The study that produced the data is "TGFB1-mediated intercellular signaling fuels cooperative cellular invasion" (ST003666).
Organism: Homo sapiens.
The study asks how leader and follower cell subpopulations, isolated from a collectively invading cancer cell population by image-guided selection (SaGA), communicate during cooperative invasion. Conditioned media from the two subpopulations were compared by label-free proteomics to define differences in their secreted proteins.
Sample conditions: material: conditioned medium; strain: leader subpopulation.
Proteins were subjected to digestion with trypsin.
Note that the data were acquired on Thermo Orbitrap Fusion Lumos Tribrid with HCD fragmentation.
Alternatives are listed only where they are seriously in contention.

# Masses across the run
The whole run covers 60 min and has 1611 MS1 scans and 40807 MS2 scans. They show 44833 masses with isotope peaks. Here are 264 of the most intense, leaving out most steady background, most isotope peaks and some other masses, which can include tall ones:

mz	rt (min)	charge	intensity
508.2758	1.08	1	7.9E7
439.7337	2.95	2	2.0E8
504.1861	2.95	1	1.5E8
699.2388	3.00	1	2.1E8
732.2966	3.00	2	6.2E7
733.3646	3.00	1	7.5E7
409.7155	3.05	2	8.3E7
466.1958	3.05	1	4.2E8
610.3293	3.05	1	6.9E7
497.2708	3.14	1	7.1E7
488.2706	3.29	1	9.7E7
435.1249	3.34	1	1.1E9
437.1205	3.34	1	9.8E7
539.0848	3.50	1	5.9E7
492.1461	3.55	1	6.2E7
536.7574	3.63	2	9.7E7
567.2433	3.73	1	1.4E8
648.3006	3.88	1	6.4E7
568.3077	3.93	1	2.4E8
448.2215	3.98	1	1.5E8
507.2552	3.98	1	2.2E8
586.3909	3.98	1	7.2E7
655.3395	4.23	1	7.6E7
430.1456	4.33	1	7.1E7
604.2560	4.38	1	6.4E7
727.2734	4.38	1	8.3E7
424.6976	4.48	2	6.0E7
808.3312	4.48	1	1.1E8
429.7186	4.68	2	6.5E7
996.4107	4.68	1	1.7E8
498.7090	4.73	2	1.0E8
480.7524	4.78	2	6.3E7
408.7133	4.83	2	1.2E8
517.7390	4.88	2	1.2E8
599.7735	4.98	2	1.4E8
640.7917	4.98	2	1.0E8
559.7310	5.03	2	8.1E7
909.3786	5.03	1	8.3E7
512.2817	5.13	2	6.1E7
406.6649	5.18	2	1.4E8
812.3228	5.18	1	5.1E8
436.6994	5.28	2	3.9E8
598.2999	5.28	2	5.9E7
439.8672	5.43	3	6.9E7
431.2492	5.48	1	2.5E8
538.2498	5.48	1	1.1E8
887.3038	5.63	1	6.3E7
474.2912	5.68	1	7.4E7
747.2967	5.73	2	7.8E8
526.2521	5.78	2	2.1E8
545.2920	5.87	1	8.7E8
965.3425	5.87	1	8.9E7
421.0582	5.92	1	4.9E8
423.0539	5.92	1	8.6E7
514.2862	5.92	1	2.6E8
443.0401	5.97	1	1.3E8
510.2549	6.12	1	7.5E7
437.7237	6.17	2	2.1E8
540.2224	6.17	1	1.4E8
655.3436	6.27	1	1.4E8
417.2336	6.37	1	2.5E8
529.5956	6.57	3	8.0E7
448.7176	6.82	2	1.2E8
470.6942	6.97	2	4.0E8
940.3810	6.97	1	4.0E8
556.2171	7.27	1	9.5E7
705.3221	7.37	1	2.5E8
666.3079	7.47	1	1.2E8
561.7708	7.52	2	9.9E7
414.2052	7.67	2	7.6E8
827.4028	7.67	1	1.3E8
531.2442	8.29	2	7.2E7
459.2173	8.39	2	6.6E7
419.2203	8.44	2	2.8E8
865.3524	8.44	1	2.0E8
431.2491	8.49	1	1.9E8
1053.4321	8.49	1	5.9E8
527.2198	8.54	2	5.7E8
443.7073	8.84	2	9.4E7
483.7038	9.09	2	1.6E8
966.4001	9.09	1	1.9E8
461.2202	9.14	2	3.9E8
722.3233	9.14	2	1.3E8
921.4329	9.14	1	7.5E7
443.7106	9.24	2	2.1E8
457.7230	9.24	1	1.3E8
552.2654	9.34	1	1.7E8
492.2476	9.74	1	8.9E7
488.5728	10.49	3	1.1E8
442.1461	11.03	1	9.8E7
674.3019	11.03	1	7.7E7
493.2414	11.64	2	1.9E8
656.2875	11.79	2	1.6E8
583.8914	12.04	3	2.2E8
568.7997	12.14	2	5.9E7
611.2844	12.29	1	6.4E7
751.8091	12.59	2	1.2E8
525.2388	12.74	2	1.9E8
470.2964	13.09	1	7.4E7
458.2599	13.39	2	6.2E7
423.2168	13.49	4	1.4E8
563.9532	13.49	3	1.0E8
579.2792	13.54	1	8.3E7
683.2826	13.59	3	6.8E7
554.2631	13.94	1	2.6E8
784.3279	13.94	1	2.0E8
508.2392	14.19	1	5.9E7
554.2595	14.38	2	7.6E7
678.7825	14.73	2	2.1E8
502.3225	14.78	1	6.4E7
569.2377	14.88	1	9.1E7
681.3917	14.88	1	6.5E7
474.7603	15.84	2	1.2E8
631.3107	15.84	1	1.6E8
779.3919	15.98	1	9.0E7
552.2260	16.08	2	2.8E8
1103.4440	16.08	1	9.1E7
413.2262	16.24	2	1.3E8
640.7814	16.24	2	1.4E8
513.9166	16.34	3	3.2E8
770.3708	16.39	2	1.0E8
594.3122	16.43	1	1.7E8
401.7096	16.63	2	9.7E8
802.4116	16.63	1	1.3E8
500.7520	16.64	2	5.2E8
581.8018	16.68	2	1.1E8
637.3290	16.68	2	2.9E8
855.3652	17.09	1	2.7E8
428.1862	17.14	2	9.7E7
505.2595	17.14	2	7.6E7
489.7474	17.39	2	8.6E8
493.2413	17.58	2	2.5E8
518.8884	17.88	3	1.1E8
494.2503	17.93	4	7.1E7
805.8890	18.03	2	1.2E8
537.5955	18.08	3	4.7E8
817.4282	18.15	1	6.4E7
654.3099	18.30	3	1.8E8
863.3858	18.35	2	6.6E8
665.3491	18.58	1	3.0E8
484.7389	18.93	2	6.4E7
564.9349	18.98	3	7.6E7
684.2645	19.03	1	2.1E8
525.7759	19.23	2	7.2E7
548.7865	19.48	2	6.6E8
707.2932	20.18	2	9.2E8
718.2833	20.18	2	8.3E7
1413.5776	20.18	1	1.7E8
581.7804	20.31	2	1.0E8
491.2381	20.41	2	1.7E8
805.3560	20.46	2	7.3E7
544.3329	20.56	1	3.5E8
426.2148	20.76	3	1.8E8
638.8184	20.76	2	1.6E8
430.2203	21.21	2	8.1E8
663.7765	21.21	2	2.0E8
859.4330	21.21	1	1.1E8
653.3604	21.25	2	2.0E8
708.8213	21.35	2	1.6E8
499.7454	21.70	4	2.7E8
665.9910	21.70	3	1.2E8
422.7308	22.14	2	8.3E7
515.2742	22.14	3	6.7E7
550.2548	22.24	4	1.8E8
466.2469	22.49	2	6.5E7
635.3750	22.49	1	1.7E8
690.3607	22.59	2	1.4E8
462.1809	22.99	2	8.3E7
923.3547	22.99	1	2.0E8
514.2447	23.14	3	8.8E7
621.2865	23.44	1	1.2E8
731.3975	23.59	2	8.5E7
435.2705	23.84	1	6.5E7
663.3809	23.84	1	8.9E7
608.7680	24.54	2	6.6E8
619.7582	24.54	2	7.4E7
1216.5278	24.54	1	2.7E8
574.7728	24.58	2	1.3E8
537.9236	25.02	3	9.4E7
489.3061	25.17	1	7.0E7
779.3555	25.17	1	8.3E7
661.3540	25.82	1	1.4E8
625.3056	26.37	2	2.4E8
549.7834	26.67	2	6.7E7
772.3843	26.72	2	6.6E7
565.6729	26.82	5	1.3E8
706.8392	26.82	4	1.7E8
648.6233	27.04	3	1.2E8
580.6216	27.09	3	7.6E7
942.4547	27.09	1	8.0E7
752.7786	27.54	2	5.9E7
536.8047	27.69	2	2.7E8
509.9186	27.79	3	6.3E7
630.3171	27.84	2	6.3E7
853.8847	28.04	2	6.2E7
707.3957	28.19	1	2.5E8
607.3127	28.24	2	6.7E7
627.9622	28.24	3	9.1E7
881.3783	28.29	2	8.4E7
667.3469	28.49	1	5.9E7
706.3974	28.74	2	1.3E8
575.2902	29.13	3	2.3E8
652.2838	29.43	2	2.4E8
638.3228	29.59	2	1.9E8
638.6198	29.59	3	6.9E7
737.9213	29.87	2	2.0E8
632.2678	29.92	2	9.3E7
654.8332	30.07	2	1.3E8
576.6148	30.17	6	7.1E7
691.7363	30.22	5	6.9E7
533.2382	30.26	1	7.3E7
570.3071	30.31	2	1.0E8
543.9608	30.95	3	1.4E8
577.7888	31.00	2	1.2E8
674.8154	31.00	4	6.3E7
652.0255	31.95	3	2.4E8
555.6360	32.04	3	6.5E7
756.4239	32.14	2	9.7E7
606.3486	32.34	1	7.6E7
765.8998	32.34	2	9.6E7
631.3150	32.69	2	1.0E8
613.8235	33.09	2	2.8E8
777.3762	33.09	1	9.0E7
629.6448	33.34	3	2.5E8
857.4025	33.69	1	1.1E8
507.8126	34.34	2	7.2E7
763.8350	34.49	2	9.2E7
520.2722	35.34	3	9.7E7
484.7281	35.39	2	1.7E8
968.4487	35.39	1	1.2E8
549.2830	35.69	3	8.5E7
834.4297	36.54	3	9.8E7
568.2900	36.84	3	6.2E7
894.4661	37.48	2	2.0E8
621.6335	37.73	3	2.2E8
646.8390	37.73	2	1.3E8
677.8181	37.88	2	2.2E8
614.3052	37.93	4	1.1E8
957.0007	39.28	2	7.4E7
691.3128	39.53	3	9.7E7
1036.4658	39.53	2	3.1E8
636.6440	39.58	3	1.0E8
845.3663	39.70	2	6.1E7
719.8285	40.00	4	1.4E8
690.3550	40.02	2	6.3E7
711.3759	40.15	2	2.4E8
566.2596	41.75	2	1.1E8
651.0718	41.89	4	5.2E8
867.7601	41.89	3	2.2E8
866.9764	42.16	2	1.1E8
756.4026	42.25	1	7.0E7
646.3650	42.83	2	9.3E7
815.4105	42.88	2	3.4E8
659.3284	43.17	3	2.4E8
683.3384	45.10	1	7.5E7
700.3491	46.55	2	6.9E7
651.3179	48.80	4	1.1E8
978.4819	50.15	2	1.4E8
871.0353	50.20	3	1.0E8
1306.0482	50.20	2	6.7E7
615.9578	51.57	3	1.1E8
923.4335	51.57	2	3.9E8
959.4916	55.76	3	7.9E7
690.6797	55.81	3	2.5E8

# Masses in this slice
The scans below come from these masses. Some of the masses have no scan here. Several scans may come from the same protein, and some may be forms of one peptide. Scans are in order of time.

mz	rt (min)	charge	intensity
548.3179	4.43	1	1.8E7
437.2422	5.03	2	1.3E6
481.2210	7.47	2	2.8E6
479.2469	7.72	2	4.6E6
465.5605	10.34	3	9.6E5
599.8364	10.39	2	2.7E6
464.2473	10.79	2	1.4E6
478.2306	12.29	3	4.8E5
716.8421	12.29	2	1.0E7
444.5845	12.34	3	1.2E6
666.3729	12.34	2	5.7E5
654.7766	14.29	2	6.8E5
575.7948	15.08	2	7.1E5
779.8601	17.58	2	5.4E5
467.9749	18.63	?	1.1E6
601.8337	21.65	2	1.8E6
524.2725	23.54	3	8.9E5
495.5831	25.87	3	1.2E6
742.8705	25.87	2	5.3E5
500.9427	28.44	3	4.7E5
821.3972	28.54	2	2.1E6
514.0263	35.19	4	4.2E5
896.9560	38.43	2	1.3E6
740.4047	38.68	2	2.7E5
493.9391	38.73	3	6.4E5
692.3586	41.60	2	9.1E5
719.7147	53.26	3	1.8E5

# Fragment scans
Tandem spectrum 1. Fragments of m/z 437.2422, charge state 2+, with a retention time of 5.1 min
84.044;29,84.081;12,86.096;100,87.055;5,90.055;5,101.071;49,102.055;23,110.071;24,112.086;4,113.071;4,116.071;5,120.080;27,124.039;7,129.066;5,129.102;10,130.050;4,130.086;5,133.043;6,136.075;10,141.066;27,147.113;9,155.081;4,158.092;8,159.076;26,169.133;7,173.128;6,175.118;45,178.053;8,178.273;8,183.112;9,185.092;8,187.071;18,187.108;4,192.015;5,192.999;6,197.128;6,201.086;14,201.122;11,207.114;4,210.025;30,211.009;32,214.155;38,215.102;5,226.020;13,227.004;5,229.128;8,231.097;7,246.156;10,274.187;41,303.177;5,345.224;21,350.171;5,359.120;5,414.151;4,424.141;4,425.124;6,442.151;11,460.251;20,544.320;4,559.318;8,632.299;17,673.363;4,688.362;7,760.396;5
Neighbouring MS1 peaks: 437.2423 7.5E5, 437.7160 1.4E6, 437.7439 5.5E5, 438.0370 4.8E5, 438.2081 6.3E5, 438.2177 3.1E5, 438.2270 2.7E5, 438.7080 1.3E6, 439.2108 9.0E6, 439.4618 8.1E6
Hits:
#1 LSEQIQR: 0.70
Fragment matches: 86.096 (immonium L/I), 101.071 (immonium Q), 175.118 (y(1)), 84.044 (immonium E-H2O), 102.055 (immonium E), 201.122 (b(2)), 183.112 (b(2)-H2O), 158.092 (y(1)-NH3), 173.128 (a(2)), 760.396 (y(6)), 303.177 (y(2)), 112.086 (immonium R-NH3), 544.320 (y(4)), 673.363 (y(5))

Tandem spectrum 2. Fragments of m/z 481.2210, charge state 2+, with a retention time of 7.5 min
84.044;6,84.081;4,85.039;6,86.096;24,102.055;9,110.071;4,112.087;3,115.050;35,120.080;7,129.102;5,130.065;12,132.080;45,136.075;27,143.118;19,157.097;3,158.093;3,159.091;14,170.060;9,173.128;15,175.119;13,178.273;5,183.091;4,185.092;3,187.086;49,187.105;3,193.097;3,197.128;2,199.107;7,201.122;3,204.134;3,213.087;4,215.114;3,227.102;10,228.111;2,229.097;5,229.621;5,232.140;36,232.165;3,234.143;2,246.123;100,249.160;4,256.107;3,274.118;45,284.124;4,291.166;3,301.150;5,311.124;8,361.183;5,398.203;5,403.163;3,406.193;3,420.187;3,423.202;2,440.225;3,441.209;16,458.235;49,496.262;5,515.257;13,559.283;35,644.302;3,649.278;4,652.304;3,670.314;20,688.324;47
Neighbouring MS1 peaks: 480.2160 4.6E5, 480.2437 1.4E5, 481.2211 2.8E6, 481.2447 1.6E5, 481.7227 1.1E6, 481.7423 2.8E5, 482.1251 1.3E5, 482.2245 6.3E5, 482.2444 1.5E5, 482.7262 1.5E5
Hits:
#1 SWETPEGR: 0.99
Fragment matches: 246.123 (a(2)), 458.235 (y(4)), 688.324 (y(6)), 274.118 (b(2)), 232.140 (y(2)), 559.283 (y(5)), 670.314 (y(6)-H2O), 441.209 (y(4)-NH3), 159.091 (immonium W), 175.119 (y(1)), 227.102 (internal-PE), 102.055 (immonium E), 199.107 (internal-TP), 84.044 (immonium E-H2O), 229.621 (y(4)²⁺), 361.183 (y(3)), 284.124 (internal-PEG), 158.093 (y(1)-NH3), 112.087 (immonium R-NH3), 215.114 (y(2)-NH3), 403.163 (b(3)), 256.107 (b(2)-H2O), 440.225 (y(4)-H2O)

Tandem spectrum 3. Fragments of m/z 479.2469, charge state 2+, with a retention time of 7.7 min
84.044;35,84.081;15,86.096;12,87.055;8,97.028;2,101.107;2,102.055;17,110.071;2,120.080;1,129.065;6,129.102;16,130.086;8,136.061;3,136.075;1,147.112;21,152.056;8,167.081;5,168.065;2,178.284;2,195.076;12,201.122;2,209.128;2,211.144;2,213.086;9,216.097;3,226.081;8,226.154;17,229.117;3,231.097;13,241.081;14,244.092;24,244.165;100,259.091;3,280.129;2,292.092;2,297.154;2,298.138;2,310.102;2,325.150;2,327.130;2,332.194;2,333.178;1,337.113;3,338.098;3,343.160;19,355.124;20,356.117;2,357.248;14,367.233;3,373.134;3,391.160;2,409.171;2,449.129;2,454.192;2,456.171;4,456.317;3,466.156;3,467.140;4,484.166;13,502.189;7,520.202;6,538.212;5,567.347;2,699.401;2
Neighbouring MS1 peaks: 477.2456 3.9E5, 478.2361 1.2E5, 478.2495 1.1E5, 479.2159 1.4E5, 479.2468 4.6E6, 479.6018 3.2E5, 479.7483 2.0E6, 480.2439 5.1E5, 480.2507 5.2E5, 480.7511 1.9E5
Hits:
#1 EENEVIPK: 0.99
Fragment matches: 244.165 (y(2)), 84.044 (immonium E-H2O), 244.092 (internal-EN), 147.112 (y(1)), 355.124 (b(3)-H2O), 343.160 (internal-NEV), 226.154 (y(2)-H2O), 102.055 (a(1)), 129.102 (y(1)-H2O), 84.081 (immonium K-NH3), 357.248 (y(3)), 241.081 (b(2)-H2O), 231.097 (a(2)), 484.166 (b(4)-H2O), 86.096 (immonium L/I), 226.081 (internal-EN-H2O), 130.086 (y(1)-NH3), 87.055 (immonium N), 216.097 (internal-EN-CO), 456.317 (y(4)), 373.134 (b(3)), 259.091 (b(2)), 229.117 (internal-EV), 101.107 (immonium K), 325.150 (internal-NEV-H2O), 201.122 (internal-EV-CO), 567.347 (y(5)-H2O), 699.401 (y(6)), 211.144 (internal-IP)

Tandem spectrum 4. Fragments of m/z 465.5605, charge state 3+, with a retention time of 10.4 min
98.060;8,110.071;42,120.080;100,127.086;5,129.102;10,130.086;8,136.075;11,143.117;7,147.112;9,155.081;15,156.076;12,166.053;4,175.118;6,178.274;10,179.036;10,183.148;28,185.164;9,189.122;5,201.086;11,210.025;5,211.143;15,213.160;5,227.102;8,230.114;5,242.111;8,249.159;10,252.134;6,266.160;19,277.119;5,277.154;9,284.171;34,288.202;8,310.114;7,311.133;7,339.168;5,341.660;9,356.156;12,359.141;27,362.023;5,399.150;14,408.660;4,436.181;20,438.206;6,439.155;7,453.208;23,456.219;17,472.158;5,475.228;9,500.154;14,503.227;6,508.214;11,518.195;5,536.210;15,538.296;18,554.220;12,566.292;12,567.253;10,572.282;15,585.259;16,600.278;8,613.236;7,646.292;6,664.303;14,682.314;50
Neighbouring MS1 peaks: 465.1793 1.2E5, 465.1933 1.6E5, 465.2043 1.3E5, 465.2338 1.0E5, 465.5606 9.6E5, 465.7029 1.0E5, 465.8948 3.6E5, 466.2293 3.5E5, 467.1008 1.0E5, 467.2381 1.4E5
Hits:
#1 LPPGSNFPEGDHK: 0.99
Fragment matches: 120.080 (immonium F), 682.314 (y(6)), 110.071 (immonium H), 284.171 (y(2)), 183.148 (a(2)), 453.208 (internal-PPGSN), 266.160 (y(2)-H2O), 538.296 (a(6)), 456.219 (y(4)), 585.259 (y(5)), 155.081 (internal-PG), 211.143 (b(2)), 536.210 (internal-PEGDH), 664.303 (y(6)-H2O), 399.150 (internal-PEGD), 356.156 (internal-PGSN), 566.292 (b(6)), 567.253 (y(5)-H2O), 129.102 (y(1)-H2O), 147.112 (y(1)), 341.660 (y(6)²⁺), 600.278 (internal-PPGSNF), 242.111 (internal-PGS), 130.086 (y(1)-NH3), 227.102 (internal-PE), 439.155 (internal-EGDH), 310.114 (internal-GDH), 252.134 (internal-PPG), 438.206 (y(4)-H2O), 127.086 (internal-PG-CO)

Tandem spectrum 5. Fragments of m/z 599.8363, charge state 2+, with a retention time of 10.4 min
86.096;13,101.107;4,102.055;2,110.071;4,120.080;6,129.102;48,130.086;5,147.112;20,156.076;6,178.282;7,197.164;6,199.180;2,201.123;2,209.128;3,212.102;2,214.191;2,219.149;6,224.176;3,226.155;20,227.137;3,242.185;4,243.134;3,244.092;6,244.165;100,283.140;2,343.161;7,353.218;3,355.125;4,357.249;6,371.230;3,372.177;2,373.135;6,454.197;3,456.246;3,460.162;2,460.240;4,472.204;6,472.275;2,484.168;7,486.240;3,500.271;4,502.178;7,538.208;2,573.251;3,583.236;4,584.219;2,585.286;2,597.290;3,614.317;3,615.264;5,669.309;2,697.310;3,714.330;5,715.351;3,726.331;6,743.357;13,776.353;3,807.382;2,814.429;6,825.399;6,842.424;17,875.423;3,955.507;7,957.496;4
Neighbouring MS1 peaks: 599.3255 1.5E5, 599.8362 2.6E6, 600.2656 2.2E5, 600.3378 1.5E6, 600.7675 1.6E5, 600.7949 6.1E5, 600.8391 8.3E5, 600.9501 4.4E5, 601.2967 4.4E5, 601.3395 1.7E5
Relative to scan 3, this peptide measures about 241.18 Da heavier. Recurring here: scan 3's y(1), y(2) and y(3). Shifted by that mass: scan 3's b(2) to 500.271 (b(4) here), b(3) to 614.317 (b(5) here).
Hits:
#1 KLEENEVIPK: 0.99
Fragment matches: 244.165 (y(2)), 129.102 (y(1)-H2O), 226.155 (y(2)-H2O), 147.112 (y(1)), 842.424 (b(7)), 743.357 (b(6)), 86.096 (immonium L/I), 343.161 (internal-NEV), 955.507 (b(8)), 502.178 (internal-EENE), 814.429 (a(7)), 357.249 (y(3)), 244.092 (internal-EN), 373.135 (internal-EEN), 472.204 (internal-ENEV), 825.399 (b(7)-NH3), 726.331 (b(6)-NH3), 130.086 (y(1)-NH3), 355.125 (internal-EEN-H2O), 957.496 (y(8)), 101.107 (a(1)), 500.271 (b(4)), 242.185 (b(2)), 371.230 (b(3)), 597.290 (b(5)-NH3), 353.218 (b(3)-H2O), 243.134 (internal-LE), 224.176 (b(2)-H2O), 227.137 (y(2)-NH3), 456.246 (internal-NEVI), 614.317 (b(5)), 472.275 (a(4)), 102.055 (immonium E), 214.191 (a(2)), 372.177 (b(6)²⁺)

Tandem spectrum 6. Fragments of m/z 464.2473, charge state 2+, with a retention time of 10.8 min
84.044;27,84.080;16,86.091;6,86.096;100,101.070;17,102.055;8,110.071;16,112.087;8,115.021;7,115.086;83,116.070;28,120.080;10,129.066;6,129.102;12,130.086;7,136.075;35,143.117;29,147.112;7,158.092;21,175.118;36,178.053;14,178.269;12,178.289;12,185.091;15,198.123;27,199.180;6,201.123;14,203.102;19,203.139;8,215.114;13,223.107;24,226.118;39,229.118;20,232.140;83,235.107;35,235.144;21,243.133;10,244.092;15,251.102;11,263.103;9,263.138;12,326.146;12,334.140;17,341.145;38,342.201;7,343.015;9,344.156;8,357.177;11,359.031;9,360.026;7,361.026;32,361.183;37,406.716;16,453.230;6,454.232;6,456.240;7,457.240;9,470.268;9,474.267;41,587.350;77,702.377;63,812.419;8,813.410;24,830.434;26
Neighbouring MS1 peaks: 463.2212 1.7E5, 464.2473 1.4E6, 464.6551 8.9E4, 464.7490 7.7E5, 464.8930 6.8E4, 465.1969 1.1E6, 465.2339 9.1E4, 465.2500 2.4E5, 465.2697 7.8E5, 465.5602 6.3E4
Hits:
#1 PQDLLEGR: 0.99
Fragment matches: 86.096 (immonium L/I), 232.140 (y(2)), 587.350 (y(5)), 702.377 (y(6)), 474.267 (y(4)), 226.118 (b(2)), 341.145 (b(3)), 361.183 (y(3)), 175.118 (y(1)), 198.123 (a(2)), 84.044 (immonium E-H2O), 830.434 (y(7)), 813.410 (y(7)-NH3), 158.092 (y(1)-NH3), 229.118 (internal-DL), 101.070 (immonium Q), 406.716 (y(7)-H2O²⁺), 244.092 (internal-QD), 201.123 (internal-DL-CO), 215.114 (y(2)-NH3), 357.177 (internal-QDL), 243.133 (internal-LE), 457.240 (y(4)-NH3), 112.087 (immonium R-NH3), 102.055 (immonium E), 344.156 (y(3)-NH3), 812.419 (y(7)-H2O), 342.201 (internal-DLL), 454.232 (b(4))

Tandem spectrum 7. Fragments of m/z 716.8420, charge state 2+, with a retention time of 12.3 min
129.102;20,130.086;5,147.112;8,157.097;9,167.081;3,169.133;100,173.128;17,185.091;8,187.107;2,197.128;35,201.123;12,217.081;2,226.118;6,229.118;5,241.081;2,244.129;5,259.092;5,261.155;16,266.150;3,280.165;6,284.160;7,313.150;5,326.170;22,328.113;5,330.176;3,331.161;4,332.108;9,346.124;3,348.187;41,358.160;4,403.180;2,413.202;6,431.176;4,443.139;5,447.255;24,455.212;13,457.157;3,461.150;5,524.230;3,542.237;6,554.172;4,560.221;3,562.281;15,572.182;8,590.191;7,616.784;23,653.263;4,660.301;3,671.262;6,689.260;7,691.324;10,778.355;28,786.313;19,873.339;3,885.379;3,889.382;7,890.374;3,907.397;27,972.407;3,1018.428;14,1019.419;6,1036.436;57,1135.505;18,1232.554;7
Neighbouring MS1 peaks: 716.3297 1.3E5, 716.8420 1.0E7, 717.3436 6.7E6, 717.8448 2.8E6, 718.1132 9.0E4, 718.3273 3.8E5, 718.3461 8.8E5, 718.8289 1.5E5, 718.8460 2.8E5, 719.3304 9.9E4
Hits:
#1 ISPVEESEDVSNK: 0.99
Fragment matches: 169.133 (internal-PV-CO), 1036.436 (y(9)), 348.187 (y(3)), 197.128 (internal-PV), 778.355 (y(7)), 907.397 (y(8)), 447.255 (y(4)), 616.784 (y(11)²⁺), 326.170 (internal-PVE), 129.102 (y(1)-H2O), 1135.505 (y(10)), 173.128 (a(2)), 261.155 (y(2)), 562.281 (y(5)), 1018.428 (y(9)-H2O), 455.212 (internal-PVEE), 201.123 (b(2)), 691.324 (y(6)), 332.108 (internal-SED), 157.097 (internal-SP-CO), 147.112 (y(1)), 185.091 (internal-SP), 889.382 (y(8)-H2O), 1232.554 (y(11)), 284.160 (internal-SPV), 280.165 (b(3)-H2O), 1019.419 (y(9)-NH3), 413.202 (internal-SPVE), 461.150 (internal-ESED), 244.129 (y(2)-NH3), 229.118 (internal-VE), 259.092 (internal-EE), 328.113 (internal-EES-H2O), 130.086 (y(1)-NH3), 331.161 (y(3)-NH3), 431.176 (internal-SEDV), 358.160 (internal-VEE), 266.150 (internal-SPV-H2O), 890.374 (y(8)-NH3), 330.176 (y(3)-H2O), 660.301 (y(12)²⁺), 346.124 (internal-EES), 167.081 (internal-SP-H2O), 217.081 (internal-ES), 187.107 (internal-VS), 241.081 (internal-EE-H2O)

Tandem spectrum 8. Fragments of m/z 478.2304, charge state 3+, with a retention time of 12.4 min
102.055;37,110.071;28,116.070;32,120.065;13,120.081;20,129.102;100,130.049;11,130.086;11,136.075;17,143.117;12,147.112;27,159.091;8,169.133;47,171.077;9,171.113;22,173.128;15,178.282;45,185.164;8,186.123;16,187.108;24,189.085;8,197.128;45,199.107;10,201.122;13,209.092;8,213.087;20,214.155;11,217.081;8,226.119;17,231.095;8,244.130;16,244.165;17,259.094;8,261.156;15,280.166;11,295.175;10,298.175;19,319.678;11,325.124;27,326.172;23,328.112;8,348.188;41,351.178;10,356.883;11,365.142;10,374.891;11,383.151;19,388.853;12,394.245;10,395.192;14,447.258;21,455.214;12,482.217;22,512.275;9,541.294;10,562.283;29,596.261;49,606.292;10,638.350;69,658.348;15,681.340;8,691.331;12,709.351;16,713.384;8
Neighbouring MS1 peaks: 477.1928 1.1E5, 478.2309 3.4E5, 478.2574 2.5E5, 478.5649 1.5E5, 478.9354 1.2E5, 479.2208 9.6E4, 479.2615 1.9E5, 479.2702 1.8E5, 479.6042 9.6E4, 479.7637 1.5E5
The same neutral mass as scan 7, at another charge and at about the same time. Recurring here: that scan's b(2), y(1), y(2), y(3), y(4), y(5) and y(6).
Hits:
#1 ISPVEESEDVSNK: 0.99
Fragment matches: 129.102 (y(1)-H2O), 348.188 (y(3)), 102.055 (immonium E), 562.283 (y(5)), 147.112 (y(1)), 447.258 (y(4)), 298.175 (b(3)), 244.130 (y(2)-NH3), 173.128 (a(2)), 261.156 (y(2)), 201.122 (b(2)), 691.331 (y(6)), 130.086 (y(1)-NH3), 280.166 (b(3)-H2O)

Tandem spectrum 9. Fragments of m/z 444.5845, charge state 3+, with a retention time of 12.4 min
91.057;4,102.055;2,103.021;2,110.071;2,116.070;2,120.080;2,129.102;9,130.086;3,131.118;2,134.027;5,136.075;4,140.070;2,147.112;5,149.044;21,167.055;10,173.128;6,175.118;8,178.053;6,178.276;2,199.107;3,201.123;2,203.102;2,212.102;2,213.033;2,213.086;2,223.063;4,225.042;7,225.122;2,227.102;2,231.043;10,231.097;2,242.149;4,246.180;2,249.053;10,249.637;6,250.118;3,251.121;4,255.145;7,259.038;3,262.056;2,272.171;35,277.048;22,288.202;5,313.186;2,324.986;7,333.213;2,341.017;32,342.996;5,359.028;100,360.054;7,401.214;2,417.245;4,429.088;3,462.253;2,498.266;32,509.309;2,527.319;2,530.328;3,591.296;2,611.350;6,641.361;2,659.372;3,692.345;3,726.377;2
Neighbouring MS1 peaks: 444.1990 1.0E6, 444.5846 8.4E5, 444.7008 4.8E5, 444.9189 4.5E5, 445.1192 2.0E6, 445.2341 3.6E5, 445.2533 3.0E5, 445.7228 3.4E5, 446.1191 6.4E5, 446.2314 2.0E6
Hits:
#1 SLKPTLTEESVK: 0.90
Fragment matches: 129.102 (y(1)-H2O), 173.128 (a(2)), 147.112 (y(1)), 130.086 (y(1)-NH3), 692.345 (y(6)), 102.055 (immonium E), 462.253 (y(4)), 527.319 (b(5)), 591.296 (y(5)), 333.213 (y(3)), 201.123 (b(2)), 509.309 (b(5)-H2O), 246.180 (y(2))

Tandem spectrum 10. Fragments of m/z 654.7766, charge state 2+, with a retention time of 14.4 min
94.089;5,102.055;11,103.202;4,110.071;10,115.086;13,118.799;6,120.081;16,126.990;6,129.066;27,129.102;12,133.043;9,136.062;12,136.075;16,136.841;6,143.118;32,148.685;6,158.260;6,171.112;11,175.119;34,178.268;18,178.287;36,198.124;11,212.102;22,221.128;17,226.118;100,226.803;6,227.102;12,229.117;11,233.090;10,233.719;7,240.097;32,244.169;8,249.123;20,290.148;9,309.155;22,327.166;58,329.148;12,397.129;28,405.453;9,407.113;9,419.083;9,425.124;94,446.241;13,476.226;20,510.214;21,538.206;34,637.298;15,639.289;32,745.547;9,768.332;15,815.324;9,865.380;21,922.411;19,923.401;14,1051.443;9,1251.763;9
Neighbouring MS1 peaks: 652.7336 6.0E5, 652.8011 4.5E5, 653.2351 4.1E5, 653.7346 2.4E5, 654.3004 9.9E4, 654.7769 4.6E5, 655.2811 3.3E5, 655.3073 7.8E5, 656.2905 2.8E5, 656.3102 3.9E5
Hits:
#1 EQEGPEYWDR: 0.99
Fragment matches: 175.119 (y(1)), 240.097 (b(2)-H2O), 639.289 (y(4)), 865.380 (y(6)), 476.226 (y(3)), 922.411 (y(7)), 136.075 (immonium Y), 768.332 (y(5)), 102.055 (a(1)), 290.148 (y(2)), 1051.443 (y(8)), 815.324 (b(7)-H2O)

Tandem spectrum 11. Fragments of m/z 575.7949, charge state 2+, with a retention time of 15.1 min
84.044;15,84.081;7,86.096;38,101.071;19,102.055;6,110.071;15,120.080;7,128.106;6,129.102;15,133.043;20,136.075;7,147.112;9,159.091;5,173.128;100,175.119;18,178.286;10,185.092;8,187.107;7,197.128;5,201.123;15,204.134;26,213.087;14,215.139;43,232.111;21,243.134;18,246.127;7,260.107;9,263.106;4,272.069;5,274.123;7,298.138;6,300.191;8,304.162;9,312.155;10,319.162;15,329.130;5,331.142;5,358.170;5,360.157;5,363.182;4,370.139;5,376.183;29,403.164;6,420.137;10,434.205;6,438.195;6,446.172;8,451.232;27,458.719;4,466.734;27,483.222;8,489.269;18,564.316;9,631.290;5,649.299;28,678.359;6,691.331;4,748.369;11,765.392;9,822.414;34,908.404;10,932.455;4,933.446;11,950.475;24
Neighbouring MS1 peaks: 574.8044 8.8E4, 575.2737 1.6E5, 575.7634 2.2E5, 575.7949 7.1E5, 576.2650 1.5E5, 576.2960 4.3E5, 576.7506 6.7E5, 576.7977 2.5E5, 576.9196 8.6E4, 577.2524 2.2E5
Hits:
#1 TVQGSNIFER: 0.99
Fragment matches: 173.128 (a(2)), 86.096 (immonium L/I), 822.414 (y(7)), 466.734 (y(8)-H2O²⁺), 451.232 (y(3)), 950.475 (y(8)), 101.071 (immonium Q), 175.119 (y(1)), 201.123 (b(2)), 84.044 (immonium E-H2O), 748.369 (y(6)-NH3), 933.446 (y(8)-NH3), 312.155 (b(3)-NH3), 564.316 (y(4)), 765.392 (y(6)), 304.162 (y(2)), 120.080 (immonium F), 102.055 (immonium E), 678.359 (y(5)), 434.205 (y(3)-NH3), 932.455 (y(8)-H2O)

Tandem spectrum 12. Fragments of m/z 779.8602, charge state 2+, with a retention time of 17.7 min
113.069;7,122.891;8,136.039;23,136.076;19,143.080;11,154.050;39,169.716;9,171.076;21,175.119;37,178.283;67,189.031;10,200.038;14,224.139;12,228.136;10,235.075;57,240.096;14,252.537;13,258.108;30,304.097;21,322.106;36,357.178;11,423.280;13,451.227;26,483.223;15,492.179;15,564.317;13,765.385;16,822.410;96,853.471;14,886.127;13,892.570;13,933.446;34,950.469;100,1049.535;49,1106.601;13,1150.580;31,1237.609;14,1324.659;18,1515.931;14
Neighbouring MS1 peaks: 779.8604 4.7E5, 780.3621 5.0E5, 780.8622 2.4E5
Relative to scan 11, this peptide measures about 408.13 Da heavier. Recurring here: scan 11's y(1), y(3), y(4), y(6), y(7) and y(8).
Hits:
#1 SM(+15.99)SSTVQGSNIFER: 0.99
Fragment matches: 950.469 (y(8)), 822.410 (y(7)), 235.075 (b(2)), 1049.535 (y(9)), 175.119 (y(1)), 322.106 (b(3)), 933.446 (y(8)-NH3), 1150.580 (y(10)), 258.108 (b(3)-CH4SO), 451.227 (y(3)), 171.076 (b(2)-CH4SO), 304.097 (b(3)-H2O), 1324.659 (y(12)), 765.385 (y(6)), 492.179 (b(5)-H2O), 1237.609 (y(11)), 564.317 (y(4)), 228.136 (internal-VQ)

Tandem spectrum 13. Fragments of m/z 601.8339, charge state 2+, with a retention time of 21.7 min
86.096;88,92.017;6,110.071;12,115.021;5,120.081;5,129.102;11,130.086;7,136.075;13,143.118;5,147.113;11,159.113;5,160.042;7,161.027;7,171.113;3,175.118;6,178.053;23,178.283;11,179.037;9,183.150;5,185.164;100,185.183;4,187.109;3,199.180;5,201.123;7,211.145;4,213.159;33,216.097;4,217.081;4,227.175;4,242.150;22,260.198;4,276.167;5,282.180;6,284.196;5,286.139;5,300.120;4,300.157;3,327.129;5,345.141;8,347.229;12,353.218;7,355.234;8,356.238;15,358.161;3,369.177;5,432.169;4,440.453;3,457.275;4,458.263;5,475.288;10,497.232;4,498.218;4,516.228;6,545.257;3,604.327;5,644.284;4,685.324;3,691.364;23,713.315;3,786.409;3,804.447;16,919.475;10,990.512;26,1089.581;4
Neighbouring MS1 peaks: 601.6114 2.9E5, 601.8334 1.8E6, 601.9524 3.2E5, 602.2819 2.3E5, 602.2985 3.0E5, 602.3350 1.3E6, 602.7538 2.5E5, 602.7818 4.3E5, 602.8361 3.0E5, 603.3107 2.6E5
Hits:
#1 IVADLSEQSLK: 0.99
Fragment matches: 185.164 (a(2)), 86.096 (immonium L/I), 213.159 (b(2)), 990.512 (y(9)), 691.364 (y(6)), 804.447 (y(7)), 347.229 (y(3)), 147.113 (y(1)), 129.102 (y(1)-H2O), 475.288 (y(4)), 919.475 (y(8)), 345.141 (internal-SEQ), 130.086 (y(1)-NH3), 201.123 (internal-LS), 327.129 (internal-SEQ-H2O), 458.263 (y(4)-NH3), 286.139 (internal-VAD), 284.196 (b(3)), 604.327 (y(5)), 143.118 (internal-VA-CO), 457.275 (y(4)-H2O), 1089.581 (y(10)), 217.081 (internal-SE), 260.198 (y(2)), 216.097 (internal-QS), 300.157 (internal-ADL), 171.113 (internal-VA)

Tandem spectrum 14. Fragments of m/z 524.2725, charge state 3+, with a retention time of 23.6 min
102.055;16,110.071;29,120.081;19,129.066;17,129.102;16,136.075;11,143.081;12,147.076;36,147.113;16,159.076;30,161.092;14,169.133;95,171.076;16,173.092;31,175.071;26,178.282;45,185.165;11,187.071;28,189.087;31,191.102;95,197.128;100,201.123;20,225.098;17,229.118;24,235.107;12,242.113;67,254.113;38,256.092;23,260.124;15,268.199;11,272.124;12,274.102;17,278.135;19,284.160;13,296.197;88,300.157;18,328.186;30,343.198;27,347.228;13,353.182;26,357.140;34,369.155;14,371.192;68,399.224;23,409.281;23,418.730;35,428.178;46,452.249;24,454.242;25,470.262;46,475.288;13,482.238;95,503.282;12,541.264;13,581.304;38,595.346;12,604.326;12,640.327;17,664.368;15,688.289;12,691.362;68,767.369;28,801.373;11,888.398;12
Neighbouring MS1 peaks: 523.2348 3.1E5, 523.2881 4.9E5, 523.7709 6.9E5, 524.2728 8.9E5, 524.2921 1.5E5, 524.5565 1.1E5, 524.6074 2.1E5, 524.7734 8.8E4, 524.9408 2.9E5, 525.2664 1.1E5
Against scan 13, this peptide measures about 368.14 Da heavier. The peaks in common include scan 13's y(1), y(3), y(4), y(5) and y(6). Shifted by that mass: scan 13's b(2) to 581.304 (b(6) here).
Hits:
#1 HSSGIVADLSEQSLK: 0.99
Fragment matches: 482.238 (b(5)), 691.362 (y(6)), 581.304 (b(6)), 110.071 (immonium H), 767.369 (b(8)), 454.242 (a(5)), 225.098 (b(2)), 129.102 (y(1)-H2O), 102.055 (immonium E), 147.113 (y(1)), 369.155 (b(4)), 475.288 (y(4)), 347.228 (y(3)), 604.326 (y(5))

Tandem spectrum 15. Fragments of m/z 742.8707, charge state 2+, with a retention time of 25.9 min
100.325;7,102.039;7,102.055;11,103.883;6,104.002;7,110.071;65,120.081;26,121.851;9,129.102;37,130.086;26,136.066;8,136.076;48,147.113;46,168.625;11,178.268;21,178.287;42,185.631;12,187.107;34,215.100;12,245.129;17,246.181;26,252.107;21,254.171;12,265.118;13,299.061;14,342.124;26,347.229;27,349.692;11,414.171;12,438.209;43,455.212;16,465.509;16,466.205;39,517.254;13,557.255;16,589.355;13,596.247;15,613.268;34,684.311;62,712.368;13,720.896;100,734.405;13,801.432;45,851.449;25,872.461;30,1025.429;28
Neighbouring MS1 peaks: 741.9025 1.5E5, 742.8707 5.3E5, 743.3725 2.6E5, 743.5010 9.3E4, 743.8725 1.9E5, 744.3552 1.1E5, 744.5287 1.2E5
Hits:
#1 DVNHFAPDELTVK: 0.99
Fragment matches: 110.071 (immonium H), 684.311 (b(6)), 147.113 (y(1)), 801.432 (y(7)), 438.209 (a(4)), 466.205 (b(4)), 129.102 (y(1)-H2O), 613.268 (b(5)), 187.107 (a(2)), 872.461 (y(8)), 1025.429 (b(9)), 347.229 (y(3)), 130.086 (y(1)-NH3), 120.081 (immonium F), 246.181 (y(2)), 252.107 (internal-NH), 455.212 (internal-PDEL), 596.247 (b(5)-NH3), 589.355 (y(5)), 215.100 (b(2)), 102.055 (immonium E)

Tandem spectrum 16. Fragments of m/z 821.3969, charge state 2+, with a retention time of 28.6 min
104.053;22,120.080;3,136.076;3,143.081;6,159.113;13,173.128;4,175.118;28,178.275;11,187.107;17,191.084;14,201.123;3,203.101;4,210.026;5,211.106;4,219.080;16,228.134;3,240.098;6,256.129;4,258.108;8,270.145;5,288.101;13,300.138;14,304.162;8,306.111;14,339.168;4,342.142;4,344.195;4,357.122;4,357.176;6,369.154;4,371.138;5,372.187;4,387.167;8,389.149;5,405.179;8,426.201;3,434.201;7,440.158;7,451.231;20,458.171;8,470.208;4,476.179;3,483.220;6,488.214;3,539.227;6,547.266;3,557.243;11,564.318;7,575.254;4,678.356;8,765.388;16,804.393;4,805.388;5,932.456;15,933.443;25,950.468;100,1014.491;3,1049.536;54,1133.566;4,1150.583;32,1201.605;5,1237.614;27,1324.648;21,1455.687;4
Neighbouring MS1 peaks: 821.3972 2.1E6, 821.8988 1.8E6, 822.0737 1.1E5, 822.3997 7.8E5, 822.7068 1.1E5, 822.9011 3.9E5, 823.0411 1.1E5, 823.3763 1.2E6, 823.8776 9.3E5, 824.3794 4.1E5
Against scan 11, this peptide measures about 491.20 Da heavier. Shared peaks include scan 11's y(1), y(2), y(3), y(4), y(5), y(6) and y(8).
Hits:
#1 VSMSSTVQGSNIFER: 0.99
Fragment matches: 950.468 (y(8)), 1049.536 (y(9)), 1150.583 (y(10)), 175.118 (y(1)), 1237.614 (y(11)), 933.443 (y(8)-NH3), 104.053 (immonium M), 1324.648 (y(12)), 451.231 (y(3)), 187.107 (b(2)), 219.080 (internal-SM), 765.388 (y(6)), 932.456 (y(8)-H2O), 191.084 (internal-SM-CO), 300.138 (b(3)-H2O), 306.111 (internal-SMS), 288.101 (internal-SMS-H2O), 159.113 (a(2)), 304.162 (y(2)), 387.167 (b(4)-H2O), 678.356 (y(5)), 405.179 (b(4)), 434.201 (y(3)-NH3), 564.318 (y(4)), 805.388 (y(7)-NH3), 575.254 (b(6)-H2O), 173.128 (internal-TV-CO), 804.393 (y(7)-H2O), 1133.566 (y(10)-NH3), 372.187 (internal-VQGS), 1455.687 (y(13)), 120.080 (immonium F), 228.134 (internal-VQ), 201.123 (internal-TV)

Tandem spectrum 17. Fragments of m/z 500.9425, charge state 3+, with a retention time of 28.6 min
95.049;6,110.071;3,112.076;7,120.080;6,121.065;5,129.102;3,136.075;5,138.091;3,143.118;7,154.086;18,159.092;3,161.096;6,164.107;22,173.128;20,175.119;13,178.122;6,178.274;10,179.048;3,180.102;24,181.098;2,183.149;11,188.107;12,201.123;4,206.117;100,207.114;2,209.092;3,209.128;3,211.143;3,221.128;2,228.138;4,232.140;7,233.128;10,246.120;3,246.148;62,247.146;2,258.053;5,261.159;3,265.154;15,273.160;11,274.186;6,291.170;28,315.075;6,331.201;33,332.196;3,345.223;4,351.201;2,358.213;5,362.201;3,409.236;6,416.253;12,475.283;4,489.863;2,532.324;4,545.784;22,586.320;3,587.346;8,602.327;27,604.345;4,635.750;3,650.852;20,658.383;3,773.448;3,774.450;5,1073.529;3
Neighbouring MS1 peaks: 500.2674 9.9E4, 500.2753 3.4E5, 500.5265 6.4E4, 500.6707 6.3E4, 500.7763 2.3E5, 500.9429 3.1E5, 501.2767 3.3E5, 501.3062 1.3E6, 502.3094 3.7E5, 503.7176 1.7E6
Hits:
#1 SLPLGSEERPFLR: 0.99
Fragment matches: 602.327 (y(10)²⁺), 545.784 (y(9)²⁺), 173.128 (a(2)), 650.852 (y(11)²⁺), 175.119 (y(1)), 409.236 (y(6)²⁺), 120.080 (immonium F), 532.324 (y(4)), 201.123 (b(2)), 1073.529 (y(9)-NH3)

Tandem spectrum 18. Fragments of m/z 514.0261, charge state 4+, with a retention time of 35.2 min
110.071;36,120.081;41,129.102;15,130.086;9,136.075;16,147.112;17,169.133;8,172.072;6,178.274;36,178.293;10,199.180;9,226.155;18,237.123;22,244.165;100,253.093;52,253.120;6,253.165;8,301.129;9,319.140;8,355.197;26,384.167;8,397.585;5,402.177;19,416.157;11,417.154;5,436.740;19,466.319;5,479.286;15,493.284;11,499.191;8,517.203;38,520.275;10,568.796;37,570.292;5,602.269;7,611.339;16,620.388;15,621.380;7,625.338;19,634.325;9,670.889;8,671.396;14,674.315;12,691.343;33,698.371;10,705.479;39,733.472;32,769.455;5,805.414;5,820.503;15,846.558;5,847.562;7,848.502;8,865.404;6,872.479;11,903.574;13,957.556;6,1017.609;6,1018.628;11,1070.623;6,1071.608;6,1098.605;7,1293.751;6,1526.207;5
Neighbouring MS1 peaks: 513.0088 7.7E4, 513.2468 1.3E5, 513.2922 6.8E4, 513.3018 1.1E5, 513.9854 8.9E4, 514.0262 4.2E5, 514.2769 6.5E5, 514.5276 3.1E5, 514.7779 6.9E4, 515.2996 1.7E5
Hits:
#1 TYHDPVLRPGILGNFEPK: 0.99
Fragment matches: 244.165 (y(2)), 253.093 (internal-HD), 120.081 (immonium F), 517.203 (b(4)), 568.796 (b(10)²⁺), 110.071 (immonium H), 691.343 (y(6)), 355.197 (y(3)-H2O), 237.123 (a(2)), 625.338 (b(11)²⁺), 402.177 (b(3)), 226.155 (y(2)-H2O), 147.112 (y(1)), 136.075 (immonium Y), 129.102 (y(1)-H2O), 620.388 (internal-PVLRPG), 674.315 (y(6)-NH3), 416.157 (internal-YHD), 520.275 (y(4)), 634.325 (y(5)), 301.129 (internal-YH), 130.086 (y(1)-NH3), 319.140 (internal-GNF), 499.191 (b(4)-H2O), 384.167 (b(3)-H2O), 670.889 (y(12)²⁺), 172.072 (internal-GN)

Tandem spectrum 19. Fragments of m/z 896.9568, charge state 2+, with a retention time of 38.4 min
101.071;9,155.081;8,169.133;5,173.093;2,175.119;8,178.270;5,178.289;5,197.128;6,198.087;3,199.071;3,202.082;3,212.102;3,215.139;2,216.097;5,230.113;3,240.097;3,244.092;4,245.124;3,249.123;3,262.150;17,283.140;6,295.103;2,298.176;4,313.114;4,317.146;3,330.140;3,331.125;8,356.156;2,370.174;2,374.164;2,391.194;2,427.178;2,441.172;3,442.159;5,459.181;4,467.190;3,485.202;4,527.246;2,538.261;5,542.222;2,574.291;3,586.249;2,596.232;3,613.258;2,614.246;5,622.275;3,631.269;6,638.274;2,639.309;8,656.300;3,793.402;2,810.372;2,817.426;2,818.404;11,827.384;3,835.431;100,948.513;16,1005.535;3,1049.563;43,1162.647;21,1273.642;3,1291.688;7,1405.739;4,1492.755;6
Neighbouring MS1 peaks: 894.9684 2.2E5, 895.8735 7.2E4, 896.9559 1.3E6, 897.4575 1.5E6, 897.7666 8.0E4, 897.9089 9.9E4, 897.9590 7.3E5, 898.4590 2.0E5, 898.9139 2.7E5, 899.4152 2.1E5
Hits:
#1 ATQSNEITIPVTFESR: 0.99
Fragment matches: 835.431 (y(7)), 1049.563 (y(9)), 1162.647 (y(10)), 262.150 (y(2)), 948.513 (y(8)), 818.404 (y(7)-NH3), 101.071 (immonium Q), 175.119 (y(1)), 639.309 (y(5)), 331.125 (internal-SNE), 155.081 (b(2)-H2O), 1291.688 (y(11)), 631.269 (b(6)), 283.140 (b(3)-H2O), 1492.755 (y(13)), 197.128 (internal-PV), 216.097 (internal-QS), 538.261 (y(4)), 614.246 (b(6)-NH3), 169.133 (internal-PV-CO), 244.092 (internal-NE), 1405.739 (y(12)), 298.176 (internal-PVT), 485.202 (b(5)-NH3), 313.114 (internal-SNE-H2O), 459.181 (internal-QSNE), 198.087 (internal-QS-H2O), 212.102 (internal-TQ-H2O), 574.291 (internal-PVTFE), 230.113 (internal-TQ), 827.384 (b(8)-H2O), 317.146 (internal-TQS), 245.124 (y(2)-NH3), 202.082 (internal-SN), 330.140 (internal-QSN), 249.123 (internal-TF), 391.194 (y(3)), 374.164 (y(3)-NH3), 613.258 (b(6)-H2O), 817.426 (y(7)-H2O), 370.174 (b(4)-H2O), 173.093 (b(2)), 215.139 (internal-IT)

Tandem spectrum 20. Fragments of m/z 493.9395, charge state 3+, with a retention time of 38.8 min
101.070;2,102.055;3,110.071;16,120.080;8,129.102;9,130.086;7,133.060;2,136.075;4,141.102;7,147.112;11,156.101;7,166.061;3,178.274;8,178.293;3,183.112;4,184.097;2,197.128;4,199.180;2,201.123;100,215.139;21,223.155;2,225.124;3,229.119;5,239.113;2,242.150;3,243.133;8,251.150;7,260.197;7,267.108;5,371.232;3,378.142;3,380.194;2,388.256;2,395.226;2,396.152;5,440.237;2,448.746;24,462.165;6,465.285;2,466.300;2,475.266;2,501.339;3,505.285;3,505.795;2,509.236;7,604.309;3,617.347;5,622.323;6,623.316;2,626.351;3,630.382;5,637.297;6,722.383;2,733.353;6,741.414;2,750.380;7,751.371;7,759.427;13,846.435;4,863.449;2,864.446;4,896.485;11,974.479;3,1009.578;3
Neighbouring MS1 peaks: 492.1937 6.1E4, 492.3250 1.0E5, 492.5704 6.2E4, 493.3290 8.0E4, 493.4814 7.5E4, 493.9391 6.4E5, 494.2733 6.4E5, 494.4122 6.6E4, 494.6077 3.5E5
Hits:
#1 DIEIIHEELQLK: 0.99
Fragment matches: 201.123 (a(2)), 448.746 (y(7)²⁺), 215.139 (internal-IE-CO), 110.071 (immonium H), 759.427 (y(6)), 896.485 (y(7)), 147.112 (y(1)), 129.102 (y(1)-H2O), 243.133 (internal-IE), 130.086 (y(1)-NH3), 509.236 (internal-IHEE), 251.150 (internal-IH), 260.197 (y(2)), 630.382 (y(5)), 267.108 (internal-HE), 617.347 (y(10)-H2O²⁺), 396.152 (internal-HEE), 229.119 (b(2)), 242.150 (internal-LQ), 371.232 (y(3)-NH3), 626.351 (y(10)²⁺), 505.285 (y(8)²⁺), 102.055 (immonium E), 378.142 (internal-HEE-H2O), 501.339 (y(4)), 225.124 (internal-IE-H2O), 380.194 (internal-IHE), 239.113 (internal-HE-CO), 223.155 (internal-IH-CO), 741.414 (y(6)-H2O), 388.256 (y(3)), 440.237 (y(7)-NH3²⁺), 101.070 (immonium Q)

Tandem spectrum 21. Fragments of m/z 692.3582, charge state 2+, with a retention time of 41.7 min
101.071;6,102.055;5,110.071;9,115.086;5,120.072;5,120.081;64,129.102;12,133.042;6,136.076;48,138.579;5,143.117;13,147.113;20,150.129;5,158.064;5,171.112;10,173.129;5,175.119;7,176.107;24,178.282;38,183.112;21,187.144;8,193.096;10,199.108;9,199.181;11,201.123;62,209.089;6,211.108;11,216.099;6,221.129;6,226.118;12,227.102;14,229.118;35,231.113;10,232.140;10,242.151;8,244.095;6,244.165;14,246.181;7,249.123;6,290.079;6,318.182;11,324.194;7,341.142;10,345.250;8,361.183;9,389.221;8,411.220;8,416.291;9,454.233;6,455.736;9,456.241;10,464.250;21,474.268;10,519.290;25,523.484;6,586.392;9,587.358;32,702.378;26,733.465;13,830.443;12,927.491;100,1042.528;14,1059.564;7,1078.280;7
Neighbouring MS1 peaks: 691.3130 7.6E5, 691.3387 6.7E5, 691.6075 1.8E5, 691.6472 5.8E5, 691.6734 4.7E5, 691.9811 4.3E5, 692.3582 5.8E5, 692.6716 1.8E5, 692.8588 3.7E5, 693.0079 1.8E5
Against scan 6, the neutral mass is about 456.22 Da heavier. Recurring here: that scan's y(1), y(2), y(3), y(4), y(5), y(6) and y(7).
Hits:
#1 EVIDPQDLLEGR: 0.99
Fragment matches: 927.491 (y(8)), 201.123 (a(2)), 229.118 (b(2)), 587.358 (y(5)), 702.378 (y(6)), 464.250 (y(8)²⁺), 1042.528 (y(9)), 830.443 (y(7)), 211.108 (b(2)-H2O), 474.268 (y(4)), 456.241 (y(8)-NH3²⁺ 13C), 232.140 (y(2)), 455.736 (y(8)-NH3²⁺), 361.183 (y(3)), 175.119 (y(1)), 324.194 (b(3)-H2O), 101.071 (immonium Q), 454.233 (internal-IDPQ), 102.055 (a(1))

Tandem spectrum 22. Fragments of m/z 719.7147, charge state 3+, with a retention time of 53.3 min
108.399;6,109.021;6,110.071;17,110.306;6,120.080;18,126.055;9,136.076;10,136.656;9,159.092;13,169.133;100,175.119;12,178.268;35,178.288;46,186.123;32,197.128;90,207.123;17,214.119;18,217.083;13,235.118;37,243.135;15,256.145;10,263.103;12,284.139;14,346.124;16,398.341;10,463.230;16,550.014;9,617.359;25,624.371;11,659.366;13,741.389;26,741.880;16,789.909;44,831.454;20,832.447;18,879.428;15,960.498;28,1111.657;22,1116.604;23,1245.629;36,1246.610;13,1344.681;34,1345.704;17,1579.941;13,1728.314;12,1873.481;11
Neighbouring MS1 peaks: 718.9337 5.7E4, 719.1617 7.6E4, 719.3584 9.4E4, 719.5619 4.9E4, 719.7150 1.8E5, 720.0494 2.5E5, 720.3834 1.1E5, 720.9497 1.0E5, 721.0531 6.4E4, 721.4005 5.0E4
Hits:
#1 PVVPWPHVEGVEVDLESIR: 0.99
Fragment matches: 169.133 (a(2)), 197.128 (b(2)), 789.909 (y(14)²⁺), 235.118 (internal-PH), 1245.629 (y(11)), 960.498 (y(8)), 741.389 (y(13)²⁺), 617.359 (y(5)), 831.454 (y(7)), 207.123 (internal-PH-CO), 110.071 (immonium H), 463.230 (internal-PHVE), 243.135 (internal-LE), 284.139 (internal-PW), 159.092 (immonium W), 217.083 (internal-ES), 175.119 (y(1)), 256.145 (internal-PW-CO)

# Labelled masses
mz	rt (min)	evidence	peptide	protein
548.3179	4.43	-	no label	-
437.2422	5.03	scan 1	LSEQIQR (uncertain)	EZR, if the peptide is right
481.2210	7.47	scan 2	SWETPEGR	SRPX
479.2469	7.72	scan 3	EENEVIPK	SDC4
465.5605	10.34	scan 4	LPPGSNFPEGDHK	SRPX
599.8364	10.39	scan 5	KLEENEVIPK	SDC4
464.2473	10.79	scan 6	PQDLLEGR	SDC4
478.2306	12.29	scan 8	ISPVEESEDVSNK	SDC4
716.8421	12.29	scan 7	ISPVEESEDVSNK	SDC4
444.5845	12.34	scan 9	SLKPTLTEESVK	CDH2
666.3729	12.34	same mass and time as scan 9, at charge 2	SLKPTLTEESVK	CDH2
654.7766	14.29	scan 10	EQEGPEYWDR	HLA-B (or a close relative)
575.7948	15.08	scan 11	TVQGSNIFER	SDC4
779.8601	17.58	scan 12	SM(+15.99)SSTVQGSNIFER	SDC4
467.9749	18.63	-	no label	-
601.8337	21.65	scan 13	IVADLSEQSLK	PPP1R7
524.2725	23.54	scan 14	HSSGIVADLSEQSLK	PPP1R7
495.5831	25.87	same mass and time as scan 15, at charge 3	DVNHFAPDELTVK	HSPB1
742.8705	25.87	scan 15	DVNHFAPDELTVK	HSPB1
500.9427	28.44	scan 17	SLPLGSEERPFLR	SEMA4B
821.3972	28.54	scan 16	VSMSSTVQGSNIFER	SDC4
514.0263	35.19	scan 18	TYHDPVLRPGILGNFEPK	GALNT7
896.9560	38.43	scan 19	ATQSNEITIPVTFESR	HSPB1
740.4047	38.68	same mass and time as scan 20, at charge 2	DIEIIHEELQLK	OLA1
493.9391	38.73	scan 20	DIEIIHEELQLK	OLA1
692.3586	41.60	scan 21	EVIDPQDLLEGR	SDC4
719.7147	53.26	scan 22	PVVPWPHVEGVEVDLESIR	GALNT7

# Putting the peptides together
- Scans 2 and 4: 2 peptides of Sushi repeat-containing protein SRPX (SRPX, P78539). These scans cover residues 202-209 and 224-236 of its 464 residues.
- Scans 3, 5, 6, 7, 8, 11, 12, 16 and 21: 8 peptides of Syndecan-4 (SDC4, P31431). These scans cover residues 25-36, 105-114 and 116-143 of its 198 residues.
- Scans 13 and 14: 2 peptides of Protein phosphatase 1 regulatory subunit 7 (PPP1R7, Q15435). These scans cover residues 35-49 of its 360 residues.
- Scans 15 and 19: 2 peptides of Heat shock protein beta-1 (HSPB1, P04792). These scans cover residues 100-112 and 173-188 of its 205 residues.
- Scans 18 and 22: 2 peptides of N-acetylgalactosaminyltransferase 7 (GALNT7, Q86SF2). These scans cover residues 68-86 and 121-138 of its 657 residues.